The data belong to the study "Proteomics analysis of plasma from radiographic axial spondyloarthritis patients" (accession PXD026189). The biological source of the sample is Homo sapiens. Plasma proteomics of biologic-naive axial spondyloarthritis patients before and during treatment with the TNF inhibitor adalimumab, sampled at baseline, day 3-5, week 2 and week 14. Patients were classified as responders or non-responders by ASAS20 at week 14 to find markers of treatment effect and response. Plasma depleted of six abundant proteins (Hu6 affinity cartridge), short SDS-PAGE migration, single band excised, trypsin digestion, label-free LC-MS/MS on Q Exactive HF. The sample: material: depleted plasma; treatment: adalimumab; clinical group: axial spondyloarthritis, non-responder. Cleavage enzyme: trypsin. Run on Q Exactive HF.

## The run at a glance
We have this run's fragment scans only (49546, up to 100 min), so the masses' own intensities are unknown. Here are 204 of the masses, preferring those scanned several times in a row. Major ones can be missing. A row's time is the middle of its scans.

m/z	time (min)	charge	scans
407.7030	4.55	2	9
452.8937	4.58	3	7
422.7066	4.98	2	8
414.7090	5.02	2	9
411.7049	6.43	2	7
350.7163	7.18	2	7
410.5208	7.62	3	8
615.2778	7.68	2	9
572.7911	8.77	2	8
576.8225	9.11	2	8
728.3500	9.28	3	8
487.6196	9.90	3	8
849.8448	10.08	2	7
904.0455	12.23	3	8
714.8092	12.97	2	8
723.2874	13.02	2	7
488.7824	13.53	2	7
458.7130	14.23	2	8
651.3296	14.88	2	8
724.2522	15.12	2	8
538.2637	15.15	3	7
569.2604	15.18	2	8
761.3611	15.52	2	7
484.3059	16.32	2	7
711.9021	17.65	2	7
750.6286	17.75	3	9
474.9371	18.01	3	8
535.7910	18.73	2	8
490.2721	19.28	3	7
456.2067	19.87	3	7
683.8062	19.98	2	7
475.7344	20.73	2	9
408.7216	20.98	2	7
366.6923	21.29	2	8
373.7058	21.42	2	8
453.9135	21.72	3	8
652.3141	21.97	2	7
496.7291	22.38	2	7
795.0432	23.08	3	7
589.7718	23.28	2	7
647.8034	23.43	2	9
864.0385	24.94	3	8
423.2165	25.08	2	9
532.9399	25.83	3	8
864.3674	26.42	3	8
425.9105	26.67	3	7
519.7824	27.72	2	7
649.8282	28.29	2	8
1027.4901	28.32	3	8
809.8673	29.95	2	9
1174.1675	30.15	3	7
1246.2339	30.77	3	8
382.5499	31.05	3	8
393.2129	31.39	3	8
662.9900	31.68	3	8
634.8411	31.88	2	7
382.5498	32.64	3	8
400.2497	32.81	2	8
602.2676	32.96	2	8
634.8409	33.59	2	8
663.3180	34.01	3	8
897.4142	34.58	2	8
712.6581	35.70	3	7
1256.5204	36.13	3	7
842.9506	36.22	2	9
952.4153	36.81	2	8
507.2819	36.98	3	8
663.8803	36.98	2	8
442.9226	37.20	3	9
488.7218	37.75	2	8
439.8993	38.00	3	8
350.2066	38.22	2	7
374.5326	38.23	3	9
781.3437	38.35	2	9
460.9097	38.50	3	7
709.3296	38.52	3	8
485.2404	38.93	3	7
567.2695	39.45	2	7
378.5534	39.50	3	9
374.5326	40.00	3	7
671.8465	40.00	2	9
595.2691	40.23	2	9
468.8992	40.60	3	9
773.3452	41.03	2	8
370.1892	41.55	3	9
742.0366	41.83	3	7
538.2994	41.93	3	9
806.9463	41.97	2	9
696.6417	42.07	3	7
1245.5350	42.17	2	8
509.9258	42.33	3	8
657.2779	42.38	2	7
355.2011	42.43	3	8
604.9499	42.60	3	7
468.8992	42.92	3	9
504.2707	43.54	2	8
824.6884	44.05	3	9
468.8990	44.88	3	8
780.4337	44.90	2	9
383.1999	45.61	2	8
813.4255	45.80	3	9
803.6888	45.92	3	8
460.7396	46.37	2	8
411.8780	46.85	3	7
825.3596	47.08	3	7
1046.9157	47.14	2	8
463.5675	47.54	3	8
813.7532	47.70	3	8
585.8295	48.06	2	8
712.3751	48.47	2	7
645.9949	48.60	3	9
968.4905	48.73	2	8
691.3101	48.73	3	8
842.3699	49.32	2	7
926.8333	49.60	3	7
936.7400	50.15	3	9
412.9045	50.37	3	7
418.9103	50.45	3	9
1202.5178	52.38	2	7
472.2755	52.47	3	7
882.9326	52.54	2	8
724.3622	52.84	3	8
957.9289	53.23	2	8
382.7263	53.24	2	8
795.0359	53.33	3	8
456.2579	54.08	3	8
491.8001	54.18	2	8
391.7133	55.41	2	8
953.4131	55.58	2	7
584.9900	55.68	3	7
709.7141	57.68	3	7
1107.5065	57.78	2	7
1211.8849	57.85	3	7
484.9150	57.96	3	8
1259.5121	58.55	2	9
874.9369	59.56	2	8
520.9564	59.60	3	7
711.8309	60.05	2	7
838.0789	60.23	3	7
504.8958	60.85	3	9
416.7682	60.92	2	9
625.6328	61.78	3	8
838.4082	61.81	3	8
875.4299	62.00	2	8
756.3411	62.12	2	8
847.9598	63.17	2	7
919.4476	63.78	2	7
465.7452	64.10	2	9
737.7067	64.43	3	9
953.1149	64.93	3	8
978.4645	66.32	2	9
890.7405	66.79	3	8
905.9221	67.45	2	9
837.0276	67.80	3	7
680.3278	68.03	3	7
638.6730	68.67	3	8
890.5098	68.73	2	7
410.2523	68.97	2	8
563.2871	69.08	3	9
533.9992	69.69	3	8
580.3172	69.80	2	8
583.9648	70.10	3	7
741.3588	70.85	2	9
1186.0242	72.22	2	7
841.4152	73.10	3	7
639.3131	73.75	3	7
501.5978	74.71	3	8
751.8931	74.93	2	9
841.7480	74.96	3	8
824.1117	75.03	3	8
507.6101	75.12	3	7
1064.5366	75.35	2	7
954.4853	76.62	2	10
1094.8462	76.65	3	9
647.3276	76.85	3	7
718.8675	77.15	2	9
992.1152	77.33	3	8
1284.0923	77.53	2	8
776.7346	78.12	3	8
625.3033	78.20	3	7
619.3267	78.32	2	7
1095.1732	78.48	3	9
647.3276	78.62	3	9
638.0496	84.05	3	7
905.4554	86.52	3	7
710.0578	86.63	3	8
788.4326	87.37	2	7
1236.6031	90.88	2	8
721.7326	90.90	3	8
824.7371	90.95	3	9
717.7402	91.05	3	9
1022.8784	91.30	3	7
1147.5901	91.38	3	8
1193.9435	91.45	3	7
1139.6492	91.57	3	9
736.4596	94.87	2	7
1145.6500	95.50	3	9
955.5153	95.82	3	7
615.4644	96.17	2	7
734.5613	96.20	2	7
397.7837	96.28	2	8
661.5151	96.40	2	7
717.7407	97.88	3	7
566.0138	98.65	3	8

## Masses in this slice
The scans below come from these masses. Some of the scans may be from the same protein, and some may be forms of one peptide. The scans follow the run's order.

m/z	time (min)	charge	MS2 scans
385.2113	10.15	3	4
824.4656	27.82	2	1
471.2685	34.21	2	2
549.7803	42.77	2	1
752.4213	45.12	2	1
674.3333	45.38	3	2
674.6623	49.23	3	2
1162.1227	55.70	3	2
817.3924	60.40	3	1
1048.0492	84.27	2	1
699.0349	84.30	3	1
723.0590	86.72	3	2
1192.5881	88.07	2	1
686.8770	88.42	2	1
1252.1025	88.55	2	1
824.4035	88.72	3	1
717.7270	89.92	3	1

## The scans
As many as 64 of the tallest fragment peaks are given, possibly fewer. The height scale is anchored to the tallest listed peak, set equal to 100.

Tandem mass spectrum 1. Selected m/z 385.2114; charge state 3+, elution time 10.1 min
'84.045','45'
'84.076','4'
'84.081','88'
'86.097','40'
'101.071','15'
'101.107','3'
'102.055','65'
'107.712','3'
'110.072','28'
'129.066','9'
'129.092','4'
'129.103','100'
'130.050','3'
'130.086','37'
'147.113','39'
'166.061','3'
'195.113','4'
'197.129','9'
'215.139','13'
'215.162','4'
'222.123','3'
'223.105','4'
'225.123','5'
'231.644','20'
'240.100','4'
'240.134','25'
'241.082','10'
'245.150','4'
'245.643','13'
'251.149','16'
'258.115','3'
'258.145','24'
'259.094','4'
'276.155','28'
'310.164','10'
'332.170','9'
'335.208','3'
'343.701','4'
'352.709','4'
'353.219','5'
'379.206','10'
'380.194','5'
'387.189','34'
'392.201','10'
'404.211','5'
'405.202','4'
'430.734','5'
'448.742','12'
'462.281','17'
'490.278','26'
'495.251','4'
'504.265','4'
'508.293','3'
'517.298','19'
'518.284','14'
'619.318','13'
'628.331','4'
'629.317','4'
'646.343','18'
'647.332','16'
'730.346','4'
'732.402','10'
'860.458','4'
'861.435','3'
Match: Q[Deamidated]KLHELQEK 0.99
Fragment matches: {"y1+": 147.113, "y2+": 276.155, "y3+": 404.211, "y4+": 517.298, "y5+": 646.343, "y6++": 392.201, "y7++": 448.742, "b2+": 258.145, "b4+": 508.293, "b8++": 504.265, "y1-H2O+": 129.103, "y1-NH3+": 130.086, "y3-NH3+": 387.189, "y5-H2O+": 628.331, "y5-NH3+": 629.317, "b2-H2O+": 240.134, "b3-H2O+": 353.219, "b4-H2O+": 490.278, "b4-H2O++": 245.643, "b5-H2O+": 619.318, "b5-H2O++": 310.164, "b6-H2O+": 732.402, "b7-H2O+": 860.458, "b7-NH3+": 861.435, "b7-H2O++": 430.734, "b8-H2O++": 495.251, "a1+": 102.055, "prec-H2O+++": 379.206, "internal LH": 251.149, "internal LHE": 380.194, "imm(E-H2O)": 84.045, "imm(K-NH3)": 84.081, "imm(L/I)": 86.097, "imm(Q)": 101.071, "imm(K)": 101.107, "imm(H)": 110.072}

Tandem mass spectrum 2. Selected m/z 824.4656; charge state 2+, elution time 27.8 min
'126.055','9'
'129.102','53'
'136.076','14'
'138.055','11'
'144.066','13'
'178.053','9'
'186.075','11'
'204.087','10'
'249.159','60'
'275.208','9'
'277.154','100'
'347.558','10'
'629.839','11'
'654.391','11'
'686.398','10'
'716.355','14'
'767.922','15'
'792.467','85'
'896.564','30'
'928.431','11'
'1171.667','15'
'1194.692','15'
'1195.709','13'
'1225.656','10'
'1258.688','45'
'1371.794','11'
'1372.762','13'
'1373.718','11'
Match: IYISGM[Oxidation]APRPSLAKK 0.90
Fragment matches: {"y2+": 275.208, "y8+": 896.564, "y11+": 1171.667, "y12+": 1258.688, "y12++": 629.839, "y13+": 1371.794, "y13++": 686.398, "y14++": 767.922, "b2+": 277.154, "b13+": 1373.718, "y1-H2O+": 129.102, "y12-CH4SO+": 1194.692, "y13-CH4SO++": 654.391, "a2+": 249.159, "prec-CH4SO++": 792.467, "imm(Y)": 136.076}

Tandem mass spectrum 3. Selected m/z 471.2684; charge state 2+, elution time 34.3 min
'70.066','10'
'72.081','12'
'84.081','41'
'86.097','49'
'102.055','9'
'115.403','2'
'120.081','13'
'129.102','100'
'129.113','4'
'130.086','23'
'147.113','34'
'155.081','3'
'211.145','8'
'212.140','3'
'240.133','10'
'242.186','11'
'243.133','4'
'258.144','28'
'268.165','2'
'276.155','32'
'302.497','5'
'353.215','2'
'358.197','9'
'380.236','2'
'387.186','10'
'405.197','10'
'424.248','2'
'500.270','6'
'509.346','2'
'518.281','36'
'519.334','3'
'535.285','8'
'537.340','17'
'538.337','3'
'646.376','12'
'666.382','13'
Match: [Gln->pyro-Glu]-QKLAELEK 0.85; else [Gln->pyro-Glu]-QKLALEEK 0.10
Fragment matches, taking the likeliest candidate: {"y1+": 147.113, "y2+": 276.155, "y4+": 518.281, "b2+": 240.133, "b3+": 353.215, "b6+": 666.382, "y1-H2O+": 129.102, "y1-NH3+": 130.086, "y2-H2O+": 258.144, "y4-H2O+": 500.270, "b5-H2O+": 535.285, "a2+": 212.140, "internal KL": 242.186, "internal EL": 243.133, "imm(K-NH3)": 84.081, "imm(L/I)": 86.097, "imm(E)": 102.055}

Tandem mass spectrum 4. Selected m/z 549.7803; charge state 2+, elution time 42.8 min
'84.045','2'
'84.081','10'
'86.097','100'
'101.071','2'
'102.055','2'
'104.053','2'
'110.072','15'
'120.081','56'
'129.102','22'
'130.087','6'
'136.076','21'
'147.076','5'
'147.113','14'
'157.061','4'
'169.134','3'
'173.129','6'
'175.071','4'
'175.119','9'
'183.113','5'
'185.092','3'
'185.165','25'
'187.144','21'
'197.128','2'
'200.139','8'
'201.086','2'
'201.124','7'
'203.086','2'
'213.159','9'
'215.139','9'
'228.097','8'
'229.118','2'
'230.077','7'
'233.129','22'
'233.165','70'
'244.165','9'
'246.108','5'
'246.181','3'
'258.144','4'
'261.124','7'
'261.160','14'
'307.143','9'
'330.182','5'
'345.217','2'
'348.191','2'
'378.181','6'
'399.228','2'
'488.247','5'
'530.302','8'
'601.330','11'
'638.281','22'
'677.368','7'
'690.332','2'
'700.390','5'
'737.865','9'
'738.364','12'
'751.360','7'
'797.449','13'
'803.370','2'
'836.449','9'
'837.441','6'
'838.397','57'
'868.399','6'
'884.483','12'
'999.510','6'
Match: no reliable match

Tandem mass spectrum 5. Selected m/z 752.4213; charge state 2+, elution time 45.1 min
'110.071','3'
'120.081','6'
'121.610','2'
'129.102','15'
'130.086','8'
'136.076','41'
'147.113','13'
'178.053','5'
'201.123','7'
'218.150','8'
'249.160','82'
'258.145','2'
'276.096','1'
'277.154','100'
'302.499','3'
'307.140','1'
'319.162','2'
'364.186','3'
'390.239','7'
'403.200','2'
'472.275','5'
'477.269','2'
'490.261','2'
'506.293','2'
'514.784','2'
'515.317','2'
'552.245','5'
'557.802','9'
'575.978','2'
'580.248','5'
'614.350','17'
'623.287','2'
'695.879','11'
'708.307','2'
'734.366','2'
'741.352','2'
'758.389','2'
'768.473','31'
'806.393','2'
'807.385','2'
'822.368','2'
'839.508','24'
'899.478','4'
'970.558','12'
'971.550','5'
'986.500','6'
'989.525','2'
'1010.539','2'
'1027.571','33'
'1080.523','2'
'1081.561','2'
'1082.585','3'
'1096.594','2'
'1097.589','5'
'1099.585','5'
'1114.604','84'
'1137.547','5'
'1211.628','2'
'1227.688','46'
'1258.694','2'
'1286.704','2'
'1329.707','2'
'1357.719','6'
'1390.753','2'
Against scan 2, this peptide measures about 144.09 Da lighter. The peaks in common include that scan's b2+. Moved by the same mass, divided by the ion's charge: that scan's y11+ to 1027.571 (y10+ here), y12+ to 1114.604 (y11+ here), y12++ to 557.802 (y11++ here), y13+ to 1227.688 (y12+ here), y13++ to 614.350 (y12++ here).
Match: IYISGMAPRPSLAK 0.99
Fragment matches: {"y1+": 147.113, "y2+": 218.150, "y5+": 515.317, "y7+": 768.473, "y8+": 839.508, "y9+": 970.558, "y10+": 1027.571, "y11+": 1114.604, "y11++": 557.802, "y12+": 1227.688, "y12++": 614.350, "y13+": 1390.753, "y13++": 695.879, "b2+": 277.154, "b3+": 390.239, "b4+": 477.269, "b9+": 989.525, "b12+": 1286.704, "b13+": 1357.719, "y1-H2O+": 129.102, "y1-NH3+": 130.086, "y2-NH3+": 201.123, "y10-NH3+": 1010.539, "y11-H2O+": 1096.594, "y11-NH3+": 1097.589, "a2+": 249.160, "a12+": 1258.694, "internal ISG": 258.145, "internal YIS": 364.186, "imm(Y)": 136.076}

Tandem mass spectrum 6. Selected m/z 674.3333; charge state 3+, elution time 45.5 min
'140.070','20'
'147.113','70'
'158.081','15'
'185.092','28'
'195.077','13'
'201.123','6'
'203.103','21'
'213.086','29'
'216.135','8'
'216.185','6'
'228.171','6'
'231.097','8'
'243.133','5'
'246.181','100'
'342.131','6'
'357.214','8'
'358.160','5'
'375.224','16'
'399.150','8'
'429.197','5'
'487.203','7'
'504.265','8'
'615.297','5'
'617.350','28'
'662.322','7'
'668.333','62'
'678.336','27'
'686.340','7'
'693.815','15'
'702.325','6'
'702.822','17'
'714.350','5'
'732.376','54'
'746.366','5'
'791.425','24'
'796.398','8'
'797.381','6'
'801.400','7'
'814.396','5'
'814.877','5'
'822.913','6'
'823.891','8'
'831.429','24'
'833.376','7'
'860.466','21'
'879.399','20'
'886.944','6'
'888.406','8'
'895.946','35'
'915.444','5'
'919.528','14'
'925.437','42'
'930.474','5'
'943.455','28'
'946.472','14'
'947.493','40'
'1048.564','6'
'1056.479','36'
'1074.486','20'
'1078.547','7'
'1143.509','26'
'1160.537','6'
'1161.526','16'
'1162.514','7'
Match: ETEGLRQEMSKDLEEVK 0.99
Fragment matches: {"y1+": 147.113, "y2+": 246.181, "y3+": 375.224, "y4+": 504.265, "y5+": 617.350, "y6+": 732.376, "y7+": 860.466, "y8+": 947.493, "y9+": 1078.547, "y11++": 668.333, "y12++": 746.366, "y14++": 831.429, "y15++": 895.946, "y16++": 946.472, "b2+": 231.097, "b6+": 686.340, "b7+": 814.396, "b8+": 943.455, "b9+": 1074.486, "b10+": 1161.526, "b12++": 702.822, "b14++": 823.891, "b15++": 888.406, "y2-H2O+": 228.171, "y3-H2O+": 357.214, "y8-NH3+": 930.474, "y14-NH3++": 822.913, "y15-H2O++": 886.944, "b2-H2O+": 213.086, "b3-H2O+": 342.131, "b4-H2O+": 399.150, "b7-H2O+": 796.398, "b7-NH3+": 797.381, "b8-H2O+": 925.437, "b9-H2O+": 1056.479, "b10-H2O+": 1143.509, "b12-H2O++": 693.815, "b14-H2O++": 814.877, "b15-H2O++": 879.399, "a2+": 203.103, "internal SK": 216.135, "internal LE": 243.133, "internal DLE": 358.160, "internal DLEE": 487.203}
Looks chimeric with: ADLEKLTSLSDR (2+), giving b4+ 429.197, y6+ 678.336, y7+ 791.425, y9+ 1048.564

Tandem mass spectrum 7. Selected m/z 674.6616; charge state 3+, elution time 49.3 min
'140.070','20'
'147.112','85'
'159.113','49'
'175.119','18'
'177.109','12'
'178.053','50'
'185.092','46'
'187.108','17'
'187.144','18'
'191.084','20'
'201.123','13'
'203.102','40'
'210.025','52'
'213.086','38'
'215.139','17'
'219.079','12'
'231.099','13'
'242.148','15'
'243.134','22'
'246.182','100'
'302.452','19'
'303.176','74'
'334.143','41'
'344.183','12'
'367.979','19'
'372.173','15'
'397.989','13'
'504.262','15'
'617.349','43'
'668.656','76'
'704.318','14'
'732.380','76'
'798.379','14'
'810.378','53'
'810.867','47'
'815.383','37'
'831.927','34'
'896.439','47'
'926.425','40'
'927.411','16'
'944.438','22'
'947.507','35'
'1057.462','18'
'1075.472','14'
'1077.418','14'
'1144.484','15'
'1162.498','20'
Compared with scan 6, the neutral mass is about 0.98 Da heavier. Recurring here: scan 6's b2+, y1+, y2+, y4+, y5+, y6+ and y8+. Shifted by that mass, divided by the ion's charge: that scan's b7+ to 815.383, b8+ to 944.438, b9+ to 1075.472, b10+ to 1162.498, y14++ to 831.927.
Match: ETEGLRQ[Deamidated]EMSKDLEEVK 0.95
Fragment matches: {"y1+": 147.112, "y2+": 246.182, "y4+": 504.262, "y5+": 617.349, "y6+": 732.380, "y8+": 947.507, "y14++": 831.927, "y15++": 896.439, "b2+": 231.099, "b7+": 815.383, "b8+": 944.438, "b9+": 1075.472, "b10+": 1162.498, "b2-H2O+": 213.086, "b7-NH3+": 798.379, "b8-H2O+": 926.425, "b8-NH3+": 927.411, "b9-H2O+": 1057.462, "b10-H2O+": 1144.484, "a2+": 203.102, "prec-H2O+++": 668.656, "internal MS-CO": 191.084, "internal LE-CO": 215.139, "internal MS": 219.079, "internal LE": 243.134, "internal LEE": 372.173}

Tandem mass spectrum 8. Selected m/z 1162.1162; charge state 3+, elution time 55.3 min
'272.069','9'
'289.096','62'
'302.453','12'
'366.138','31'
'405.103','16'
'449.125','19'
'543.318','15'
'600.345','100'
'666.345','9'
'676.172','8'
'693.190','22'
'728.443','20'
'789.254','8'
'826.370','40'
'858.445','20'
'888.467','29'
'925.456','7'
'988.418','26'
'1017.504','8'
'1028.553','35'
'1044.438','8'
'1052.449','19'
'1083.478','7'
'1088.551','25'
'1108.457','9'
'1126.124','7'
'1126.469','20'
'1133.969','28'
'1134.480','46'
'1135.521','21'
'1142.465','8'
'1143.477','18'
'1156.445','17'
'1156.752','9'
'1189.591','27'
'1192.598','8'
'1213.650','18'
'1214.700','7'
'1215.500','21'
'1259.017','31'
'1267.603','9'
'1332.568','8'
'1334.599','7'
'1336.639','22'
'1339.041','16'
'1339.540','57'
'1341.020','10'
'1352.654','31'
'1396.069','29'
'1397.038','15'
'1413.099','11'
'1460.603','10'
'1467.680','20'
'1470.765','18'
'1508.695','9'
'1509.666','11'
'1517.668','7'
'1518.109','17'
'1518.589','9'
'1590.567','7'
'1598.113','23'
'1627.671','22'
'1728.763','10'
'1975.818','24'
Match: C[Carbamidomethyl]QC[Carbamidomethyl]DELC[Carbamidomethyl]SYYQ[Deamidated]SC[Carbamidomethyl]C[Carbamidomethyl]TDYTAEC[Carbamidomethyl]KPQVTR isolated at M+1 0.90
Fragment matches: {"y5+": 600.345, "y6+": 728.443, "y7+": 888.467, "y8+": 1017.504, "y9+": 1088.551, "y10+": 1189.591, "y11+": 1352.654, "y12+": 1467.680, "y14+": 1728.763, "y16+": 1975.818, "y16++": 988.418, "y18++": 1134.480, "y21++": 1339.540, "y22++": 1396.069, "y23++": 1460.603, "y24++": 1518.109, "y25++": 1598.113, "b2+": 289.096, "b3+": 449.125, "b5+": 693.190, "y17-NH3++": 1044.438, "b2-NH3+": 272.069, "b5-NH3+": 676.172, "b6-NH3+": 789.254, "internal C[Carbamidomethyl]DE": 405.103}

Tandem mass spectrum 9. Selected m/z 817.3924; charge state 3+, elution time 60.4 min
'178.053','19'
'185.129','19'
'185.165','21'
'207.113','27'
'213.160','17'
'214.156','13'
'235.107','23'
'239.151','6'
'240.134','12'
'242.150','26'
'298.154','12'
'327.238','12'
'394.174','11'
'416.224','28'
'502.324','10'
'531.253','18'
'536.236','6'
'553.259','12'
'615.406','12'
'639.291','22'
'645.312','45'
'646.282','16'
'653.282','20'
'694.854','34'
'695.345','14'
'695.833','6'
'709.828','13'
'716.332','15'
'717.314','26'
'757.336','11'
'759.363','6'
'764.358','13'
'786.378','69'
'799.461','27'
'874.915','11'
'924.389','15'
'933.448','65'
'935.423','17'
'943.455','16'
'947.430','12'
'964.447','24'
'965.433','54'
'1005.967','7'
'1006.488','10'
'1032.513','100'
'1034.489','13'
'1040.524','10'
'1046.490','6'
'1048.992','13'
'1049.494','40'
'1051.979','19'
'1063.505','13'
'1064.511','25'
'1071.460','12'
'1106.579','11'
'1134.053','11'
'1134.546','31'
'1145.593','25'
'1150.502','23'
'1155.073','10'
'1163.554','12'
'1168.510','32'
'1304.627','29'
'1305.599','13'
Match: AYISMHSYSQHIVFPYSYTR 0.90
Fragment matches: {"y6+": 786.378, "y7+": 933.448, "y8+": 1032.513, "y9+": 1145.593, "y17++": 1051.979, "b2+": 235.107, "b10+": 1168.510, "b11++": 653.282, "b12++": 709.828, "b13++": 759.363, "b17++": 1006.488, "b8-H2O+": 935.423, "b10-H2O+": 1150.502, "a2+": 207.113}

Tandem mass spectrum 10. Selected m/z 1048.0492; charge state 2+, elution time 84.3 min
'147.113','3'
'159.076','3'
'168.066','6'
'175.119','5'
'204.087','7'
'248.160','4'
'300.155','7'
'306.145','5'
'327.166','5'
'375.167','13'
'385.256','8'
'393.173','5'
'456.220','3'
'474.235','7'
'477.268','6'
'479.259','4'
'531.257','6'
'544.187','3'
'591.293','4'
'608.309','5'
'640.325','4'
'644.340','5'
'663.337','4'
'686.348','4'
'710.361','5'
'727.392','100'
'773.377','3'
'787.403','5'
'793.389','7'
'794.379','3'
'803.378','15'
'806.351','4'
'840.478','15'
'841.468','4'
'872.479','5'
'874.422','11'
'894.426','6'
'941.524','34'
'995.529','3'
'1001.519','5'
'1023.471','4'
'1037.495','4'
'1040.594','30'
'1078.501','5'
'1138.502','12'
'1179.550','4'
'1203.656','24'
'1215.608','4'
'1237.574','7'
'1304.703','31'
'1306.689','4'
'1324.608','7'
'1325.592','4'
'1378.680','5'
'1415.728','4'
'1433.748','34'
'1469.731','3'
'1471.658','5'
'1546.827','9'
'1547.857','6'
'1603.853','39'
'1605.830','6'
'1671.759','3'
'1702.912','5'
Match: SAFSVGLETYVTIPNMPIR 0.99
Fragment matches: {"y1+": 175.119, "y3+": 385.256, "y6+": 727.392, "y7+": 840.478, "y8+": 941.524, "y9+": 1040.594, "y10+": 1203.656, "y11+": 1304.703, "y12+": 1433.748, "y13+": 1546.827, "y14+": 1603.853, "y15+": 1702.912, "b2+": 159.076, "b3+": 306.145, "b4+": 393.173, "y6-NH3+": 710.361, "y12-H2O+": 1415.728, "y18-H2O++": 995.529, "b4-H2O+": 375.167, "b5-H2O+": 474.235, "b6-H2O+": 531.257, "b7-H2O+": 644.340, "b8-H2O+": 773.377, "b10-H2O+": 1037.495, "internal GLE": 300.155, "internal YVTI": 477.268}

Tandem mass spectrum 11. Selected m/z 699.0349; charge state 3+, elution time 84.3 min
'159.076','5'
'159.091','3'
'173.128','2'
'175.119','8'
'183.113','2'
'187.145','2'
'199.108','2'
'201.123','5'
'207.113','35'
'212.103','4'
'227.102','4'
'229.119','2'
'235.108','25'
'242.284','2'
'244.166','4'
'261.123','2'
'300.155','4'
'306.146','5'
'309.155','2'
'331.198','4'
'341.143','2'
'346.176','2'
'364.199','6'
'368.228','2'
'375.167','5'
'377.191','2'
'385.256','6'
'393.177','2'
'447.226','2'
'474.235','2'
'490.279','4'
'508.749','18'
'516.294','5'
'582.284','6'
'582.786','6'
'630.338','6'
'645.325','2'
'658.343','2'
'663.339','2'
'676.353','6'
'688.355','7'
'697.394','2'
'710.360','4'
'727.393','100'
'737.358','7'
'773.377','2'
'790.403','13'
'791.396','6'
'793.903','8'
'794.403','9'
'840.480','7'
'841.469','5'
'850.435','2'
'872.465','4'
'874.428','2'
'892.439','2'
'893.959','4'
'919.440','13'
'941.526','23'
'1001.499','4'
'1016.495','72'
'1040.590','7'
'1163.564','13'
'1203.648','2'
Same neutral mass as scan 10, in a different charge state and at about the same time. Shared peaks include that scan's b4+, y1+, y3+, y6+, y7+, y8+, y9+ and y10+.
Match: SAFSVGLETYVTIPNMPIR 0.99
Fragment matches: {"y1+": 175.119, "y3+": 385.256, "y4+": 516.294, "y5+": 630.338, "y6+": 727.393, "y6++": 364.199, "y7+": 840.480, "y8+": 941.526, "y9+": 1040.590, "y10+": 1203.648, "b2+": 159.076, "b3+": 306.146, "b4+": 393.177, "b8+": 791.396, "b9+": 892.439, "y3-NH3+": 368.228, "y6-NH3+": 710.360, "b4-H2O+": 375.167, "b5-H2O+": 474.235, "b8-H2O+": 773.377, "b9-H2O+": 874.428, "internal VT-CO": 173.128, "internal VT-H2O": 183.113, "internal VT": 201.123, "internal FS-CO": 207.113, "internal PN": 212.103, "internal FS": 235.108, "internal GLE": 300.155}

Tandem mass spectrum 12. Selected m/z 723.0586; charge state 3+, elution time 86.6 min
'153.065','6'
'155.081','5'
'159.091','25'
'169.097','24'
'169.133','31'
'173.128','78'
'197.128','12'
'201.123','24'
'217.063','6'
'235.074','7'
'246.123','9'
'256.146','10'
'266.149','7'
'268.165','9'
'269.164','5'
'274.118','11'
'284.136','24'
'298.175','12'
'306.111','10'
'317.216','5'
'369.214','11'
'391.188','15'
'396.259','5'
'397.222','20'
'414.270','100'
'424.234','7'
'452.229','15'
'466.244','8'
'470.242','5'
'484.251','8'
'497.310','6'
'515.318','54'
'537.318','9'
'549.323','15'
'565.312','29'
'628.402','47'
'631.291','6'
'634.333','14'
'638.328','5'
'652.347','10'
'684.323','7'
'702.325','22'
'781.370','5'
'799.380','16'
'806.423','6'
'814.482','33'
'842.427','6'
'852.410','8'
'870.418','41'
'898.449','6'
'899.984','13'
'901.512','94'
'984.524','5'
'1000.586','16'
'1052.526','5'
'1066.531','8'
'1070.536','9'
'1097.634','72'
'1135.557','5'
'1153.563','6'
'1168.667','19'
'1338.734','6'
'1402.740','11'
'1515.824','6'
Match: SLPAPWLSM[Oxidation]APVSWITPGLK 0.99
Fragment matches: {"y3+": 317.216, "y4+": 414.270, "y5+": 515.318, "y6+": 628.402, "y7+": 814.482, "y8+": 901.512, "y9+": 1000.586, "y10+": 1097.634, "y10++": 549.323, "y11+": 1168.667, "y13+": 1402.740, "y14+": 1515.824, "y16++": 899.984, "b2+": 201.123, "b3+": 298.175, "b4+": 369.214, "b6+": 652.347, "b10+": 1070.536, "y4-H2O+": 396.259, "y5-H2O+": 497.310, "y13-CH4SO+": 1338.734, "b6-H2O+": 634.333, "b10-H2O+": 1052.526, "a2+": 173.128, "internal PG": 155.081, "internal PA": 169.097, "internal PV-CO": 169.133, "internal PV": 197.128, "internal SM[Oxidation]-H2O": 217.063, "internal SM[Oxidation]": 235.074, "internal SW-CO": 246.123, "internal PAP": 266.149, "internal APV": 268.165, "internal SW": 274.118, "internal SM[Oxidation]A": 306.111, "internal PWL": 397.222, "internal PAPW": 452.229, "internal PVSW": 470.242, "internal PAPWL": 565.312, "internal PWLSM[Oxidation]": 631.291, "internal PWLSM[Oxidation]A": 702.325, "imm(W)": 159.091}

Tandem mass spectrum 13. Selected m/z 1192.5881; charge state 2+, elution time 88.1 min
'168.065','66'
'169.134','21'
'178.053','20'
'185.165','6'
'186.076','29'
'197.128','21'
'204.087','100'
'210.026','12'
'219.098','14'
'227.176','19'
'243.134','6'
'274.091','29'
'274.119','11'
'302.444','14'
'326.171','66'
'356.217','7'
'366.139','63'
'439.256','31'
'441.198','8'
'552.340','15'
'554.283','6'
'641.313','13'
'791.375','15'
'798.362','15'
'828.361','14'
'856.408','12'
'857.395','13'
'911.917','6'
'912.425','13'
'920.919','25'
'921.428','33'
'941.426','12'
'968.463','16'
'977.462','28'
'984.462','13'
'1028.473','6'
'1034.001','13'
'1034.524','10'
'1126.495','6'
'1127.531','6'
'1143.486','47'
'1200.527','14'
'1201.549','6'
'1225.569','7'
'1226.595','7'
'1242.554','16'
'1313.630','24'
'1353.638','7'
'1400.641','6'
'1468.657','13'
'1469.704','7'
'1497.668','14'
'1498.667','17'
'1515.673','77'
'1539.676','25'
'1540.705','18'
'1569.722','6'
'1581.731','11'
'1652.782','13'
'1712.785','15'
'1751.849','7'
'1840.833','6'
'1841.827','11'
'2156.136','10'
Match: SWVPHTFESELSDPVELLVAE 0.99
Fragment matches: {"y2+": 219.098, "b2+": 274.119, "b8+": 984.462, "b10+": 1200.527, "b11+": 1313.630, "b12+": 1400.641, "b13+": 1515.673, "b15++": 856.408, "b16+": 1840.833, "b16++": 920.919, "b17++": 977.462, "b18++": 1034.001, "b13-H2O+": 1497.668, "b16-H2O++": 911.917, "b17-H2O++": 968.463, "internal PVE": 326.171, "internal ELL": 356.217, "internal PVEL": 439.256, "internal DPVE": 441.198, "internal PVELL": 552.340, "b16-H2O++ M+1": 912.425, "b16++ M+1": 921.428, "b13-H2O+ M+1": 1498.667, "b16+ M+1": 1841.827}

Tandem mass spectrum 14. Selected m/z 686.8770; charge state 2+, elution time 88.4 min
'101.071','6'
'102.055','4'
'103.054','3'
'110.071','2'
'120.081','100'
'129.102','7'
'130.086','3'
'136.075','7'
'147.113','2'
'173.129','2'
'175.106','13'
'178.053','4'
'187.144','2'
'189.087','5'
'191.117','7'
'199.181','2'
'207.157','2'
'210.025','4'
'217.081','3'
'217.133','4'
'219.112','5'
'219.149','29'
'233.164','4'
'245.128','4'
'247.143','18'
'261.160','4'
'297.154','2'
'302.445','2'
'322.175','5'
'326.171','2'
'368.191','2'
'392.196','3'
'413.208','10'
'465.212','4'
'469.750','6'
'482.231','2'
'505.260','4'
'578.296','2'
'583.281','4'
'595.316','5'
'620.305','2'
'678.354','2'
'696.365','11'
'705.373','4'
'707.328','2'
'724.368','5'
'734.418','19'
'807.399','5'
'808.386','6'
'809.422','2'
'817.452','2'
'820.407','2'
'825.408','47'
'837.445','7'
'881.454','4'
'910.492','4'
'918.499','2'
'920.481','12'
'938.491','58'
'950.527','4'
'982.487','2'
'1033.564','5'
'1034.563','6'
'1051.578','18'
Match: TPGAAANLELIFVG 0.90
Fragment matches: {"y2+": 175.106, "y3+": 322.175, "b7+": 583.281, "b8+": 696.365, "b9+": 825.408, "b10+": 938.491, "b11+": 1051.578, "b9-H2O+": 807.399, "b9-NH3+": 808.386, "b10-H2O+": 920.481, "b11-H2O+": 1033.564, "a10+": 910.492, "internal FV-CO": 219.149, "internal IF-CO": 233.164, "internal FV": 247.143, "internal IF": 261.160, "internal PGAA": 297.154, "internal PGAAA": 368.191, "internal PGAAAN": 482.231, "imm(E)": 102.055, "imm(F)": 120.081, "b11-H2O+ M+1": 1034.563}

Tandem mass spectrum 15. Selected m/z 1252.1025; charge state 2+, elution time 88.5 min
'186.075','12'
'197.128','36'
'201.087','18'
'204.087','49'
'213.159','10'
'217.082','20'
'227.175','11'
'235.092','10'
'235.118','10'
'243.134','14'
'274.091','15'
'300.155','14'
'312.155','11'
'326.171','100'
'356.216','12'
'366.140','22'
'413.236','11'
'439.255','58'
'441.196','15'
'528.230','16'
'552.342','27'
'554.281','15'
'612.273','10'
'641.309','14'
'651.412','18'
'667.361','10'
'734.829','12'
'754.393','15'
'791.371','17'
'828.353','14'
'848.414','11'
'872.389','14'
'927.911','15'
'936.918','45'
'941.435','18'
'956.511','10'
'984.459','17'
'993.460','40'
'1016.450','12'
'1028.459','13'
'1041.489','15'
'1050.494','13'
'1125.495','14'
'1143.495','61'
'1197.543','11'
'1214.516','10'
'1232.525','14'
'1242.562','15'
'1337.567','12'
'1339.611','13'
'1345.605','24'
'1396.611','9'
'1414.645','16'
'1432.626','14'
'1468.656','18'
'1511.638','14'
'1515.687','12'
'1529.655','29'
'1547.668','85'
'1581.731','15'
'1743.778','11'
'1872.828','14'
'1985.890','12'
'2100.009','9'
Match: SW[Dioxidation]VPHTFESELSDPVELLVAES 0.35
Fragment matches: {"y2+": 235.092, "b8+": 1016.450, "b10+": 1232.525, "b11+": 1345.605, "b12+": 1432.626, "b13+": 1547.668, "b15+": 1743.778, "b15++": 872.389, "b16+": 1872.828, "b16++": 936.918, "b17+": 1985.890, "b17++": 993.460, "y2-H2O+": 217.082, "b10-H2O+": 1214.516, "b12-H2O+": 1414.645, "b13-H2O+": 1529.655, "b16-H2O++": 927.911, "b17-H2O++": 984.459, "internal VAE": 300.155, "internal DPV": 312.155, "internal PVE": 326.171, "internal ELL": 356.216, "internal LVAE": 413.236, "internal PVEL": 439.255, "internal DPVE": 441.196, "internal PVELL": 552.342, "internal PHTFE": 612.273, "internal PVELLV": 651.412}

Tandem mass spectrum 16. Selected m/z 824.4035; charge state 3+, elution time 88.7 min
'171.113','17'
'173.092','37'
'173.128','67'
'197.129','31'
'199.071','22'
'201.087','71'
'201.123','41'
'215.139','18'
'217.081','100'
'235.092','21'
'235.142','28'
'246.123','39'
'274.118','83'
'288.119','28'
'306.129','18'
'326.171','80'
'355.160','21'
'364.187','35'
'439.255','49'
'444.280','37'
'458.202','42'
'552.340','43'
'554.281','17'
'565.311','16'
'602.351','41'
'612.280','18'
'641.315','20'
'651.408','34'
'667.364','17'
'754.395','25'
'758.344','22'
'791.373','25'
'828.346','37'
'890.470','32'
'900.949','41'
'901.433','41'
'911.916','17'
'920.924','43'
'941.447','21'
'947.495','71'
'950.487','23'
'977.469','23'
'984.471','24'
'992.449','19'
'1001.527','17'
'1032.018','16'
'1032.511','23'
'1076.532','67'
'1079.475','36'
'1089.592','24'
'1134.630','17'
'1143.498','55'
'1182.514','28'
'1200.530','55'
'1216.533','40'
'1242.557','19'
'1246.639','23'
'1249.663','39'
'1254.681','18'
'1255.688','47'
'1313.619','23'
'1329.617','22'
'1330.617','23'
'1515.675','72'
Against scan 13, this peptide measures about 87.03 Da heavier. Shared peaks include scan 13's b2+, b8+, b10+, b11+, b13+, b16++ and b17++. Moved by the same mass: scan 13's y2+ to 306.129 (y3+ here).
Match: SWVPHTFESELSDPVELLVAES 0.90
Fragment matches: {"y2+": 235.092, "y3+": 306.129, "b2+": 274.118, "b8+": 984.471, "b10+": 1200.530, "b11+": 1313.619, "b13+": 1515.675, "b13++": 758.344, "b16++": 920.924, "b17++": 977.469, "y2-H2O+": 217.081, "y3-H2O+": 288.119, "b10-H2O+": 1182.514, "b16-H2O++": 911.916, "a2+": 246.123, "internal PVE": 326.171, "internal PVEL": 439.255, "internal PVELL": 552.340, "internal PHTFE": 612.280, "internal PVELLV": 651.408}

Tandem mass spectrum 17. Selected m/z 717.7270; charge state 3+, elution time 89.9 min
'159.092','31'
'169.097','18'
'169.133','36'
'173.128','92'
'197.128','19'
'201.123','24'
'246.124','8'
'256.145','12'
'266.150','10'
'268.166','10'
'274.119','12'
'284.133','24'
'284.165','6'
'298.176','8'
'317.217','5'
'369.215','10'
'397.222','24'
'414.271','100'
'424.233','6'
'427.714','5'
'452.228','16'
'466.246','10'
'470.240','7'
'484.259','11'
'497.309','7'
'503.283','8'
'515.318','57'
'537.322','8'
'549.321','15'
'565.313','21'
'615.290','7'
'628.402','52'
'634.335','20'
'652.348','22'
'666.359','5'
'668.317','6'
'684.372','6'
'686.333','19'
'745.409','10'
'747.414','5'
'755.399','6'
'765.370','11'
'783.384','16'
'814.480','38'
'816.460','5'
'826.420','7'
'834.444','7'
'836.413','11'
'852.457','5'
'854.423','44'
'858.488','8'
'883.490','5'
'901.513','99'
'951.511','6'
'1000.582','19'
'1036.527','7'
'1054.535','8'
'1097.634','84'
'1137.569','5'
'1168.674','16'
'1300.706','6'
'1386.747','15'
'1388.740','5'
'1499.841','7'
Against scan 12, the neutral mass is about 15.99 Da lighter. Recurring here: that scan's y5+, y6+, y7+, y8+, y9+, y10+, y10++ and y11+. Shifted by that mass: that scan's b10+ to 1054.535, y13+ to 1386.747, y14+ to 1499.841.
Match: SLPAPWLSMAPVSWITPGLK 0.99
Fragment matches: {"y3+": 317.217, "y4+": 414.271, "y5+": 515.318, "y6+": 628.402, "y7+": 814.480, "y8+": 901.513, "y9+": 1000.582, "y10+": 1097.634, "y10++": 549.321, "y11+": 1168.674, "y13+": 1386.747, "y14+": 1499.841, "b2+": 201.123, "b3+": 298.176, "b4+": 369.215, "b6+": 652.348, "b8+": 852.457, "b10+": 1054.535, "y5-H2O+": 497.309, "b6-H2O+": 634.335, "b7-H2O+": 747.414, "b8-H2O+": 834.444, "b10-H2O+": 1036.527, "a2+": 173.128, "internal PA": 169.097, "internal PV-CO": 169.133, "internal PV": 197.128, "internal SW-CO": 246.124, "internal PAP": 266.150, "internal APV": 268.166, "internal SW": 274.119, "internal PWL": 397.222, "internal PAPW": 452.228, "internal PVSW": 470.240, "internal PWLS": 484.259, "internal PAPWL": 565.313, "internal PVSWIT": 684.372, "internal PWLSMA": 686.333, "imm(W)": 159.092}

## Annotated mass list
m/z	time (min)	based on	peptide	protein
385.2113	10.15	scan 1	Q[Deamidated]KLHELQEK	APOA1
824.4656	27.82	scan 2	IYISGM[Oxidation]APRPSLAKK	VTN
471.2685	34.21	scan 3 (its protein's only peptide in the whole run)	[Gln->pyro-Glu]-QKLAELEK	CCDC150 (rests on one peptide)
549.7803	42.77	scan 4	unlabelled	-
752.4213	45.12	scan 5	IYISGMAPRPSLAK	VTN
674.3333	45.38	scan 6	ETEGLRQEMSKDLEEVK	APOA1
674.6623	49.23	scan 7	ETEGLRQ[Deamidated]EMSKDLEEVK	APOA1
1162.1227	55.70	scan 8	C[Carbamidomethyl]QC[Carbamidomethyl]DELC[Carbamidomethyl]SYYQ[Deamidated]SC[Carbamidomethyl]C[Carbamidomethyl]TDYTAEC[Carbamidomethyl]KPQVTR isolated at M+1	VTN
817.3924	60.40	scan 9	AYISMHSYSQHIVFPYSYTR	CPB2
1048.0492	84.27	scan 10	SAFSVGLETYVTIPNMPIR	ADIPOQ
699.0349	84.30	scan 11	SAFSVGLETYVTIPNMPIR	ADIPOQ
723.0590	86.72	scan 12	SLPAPWLSM[Oxidation]APVSWITPGLK	A1BG
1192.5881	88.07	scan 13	SWVPHTFESELSDPVELLVAE	A1BG
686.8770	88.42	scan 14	TPGAAANLELIFVG	A1BG
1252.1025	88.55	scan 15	SW[Dioxidation]VPHTFESELSDPVELLVAES (only a guess)	A1BG, if the peptide is right
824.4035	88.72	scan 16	SWVPHTFESELSDPVELLVAES	A1BG
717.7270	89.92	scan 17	SLPAPWLSMAPVSWITPGLK	A1BG

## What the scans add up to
- Scans 1, 6 and 7: 2 peptides of Apolipoprotein A-I (APOA1, P02647). These scans cover residues 102-118 and 156-164 of its 267 residues.
- Scans 2, 5 and 8: 3 peptides of Vitronectin (VTN, P04004). These scans cover residues 38-64 and 354-368 of its 478 residues.
- Scans 12, 13, 14, 16 and 17: 4 peptides of Alpha-1B-glycoprotein (A1BG, P04217). These scans cover residues 115-134, 448-461 and 474-495 of its 495 residues. Scan 15 may belong here too.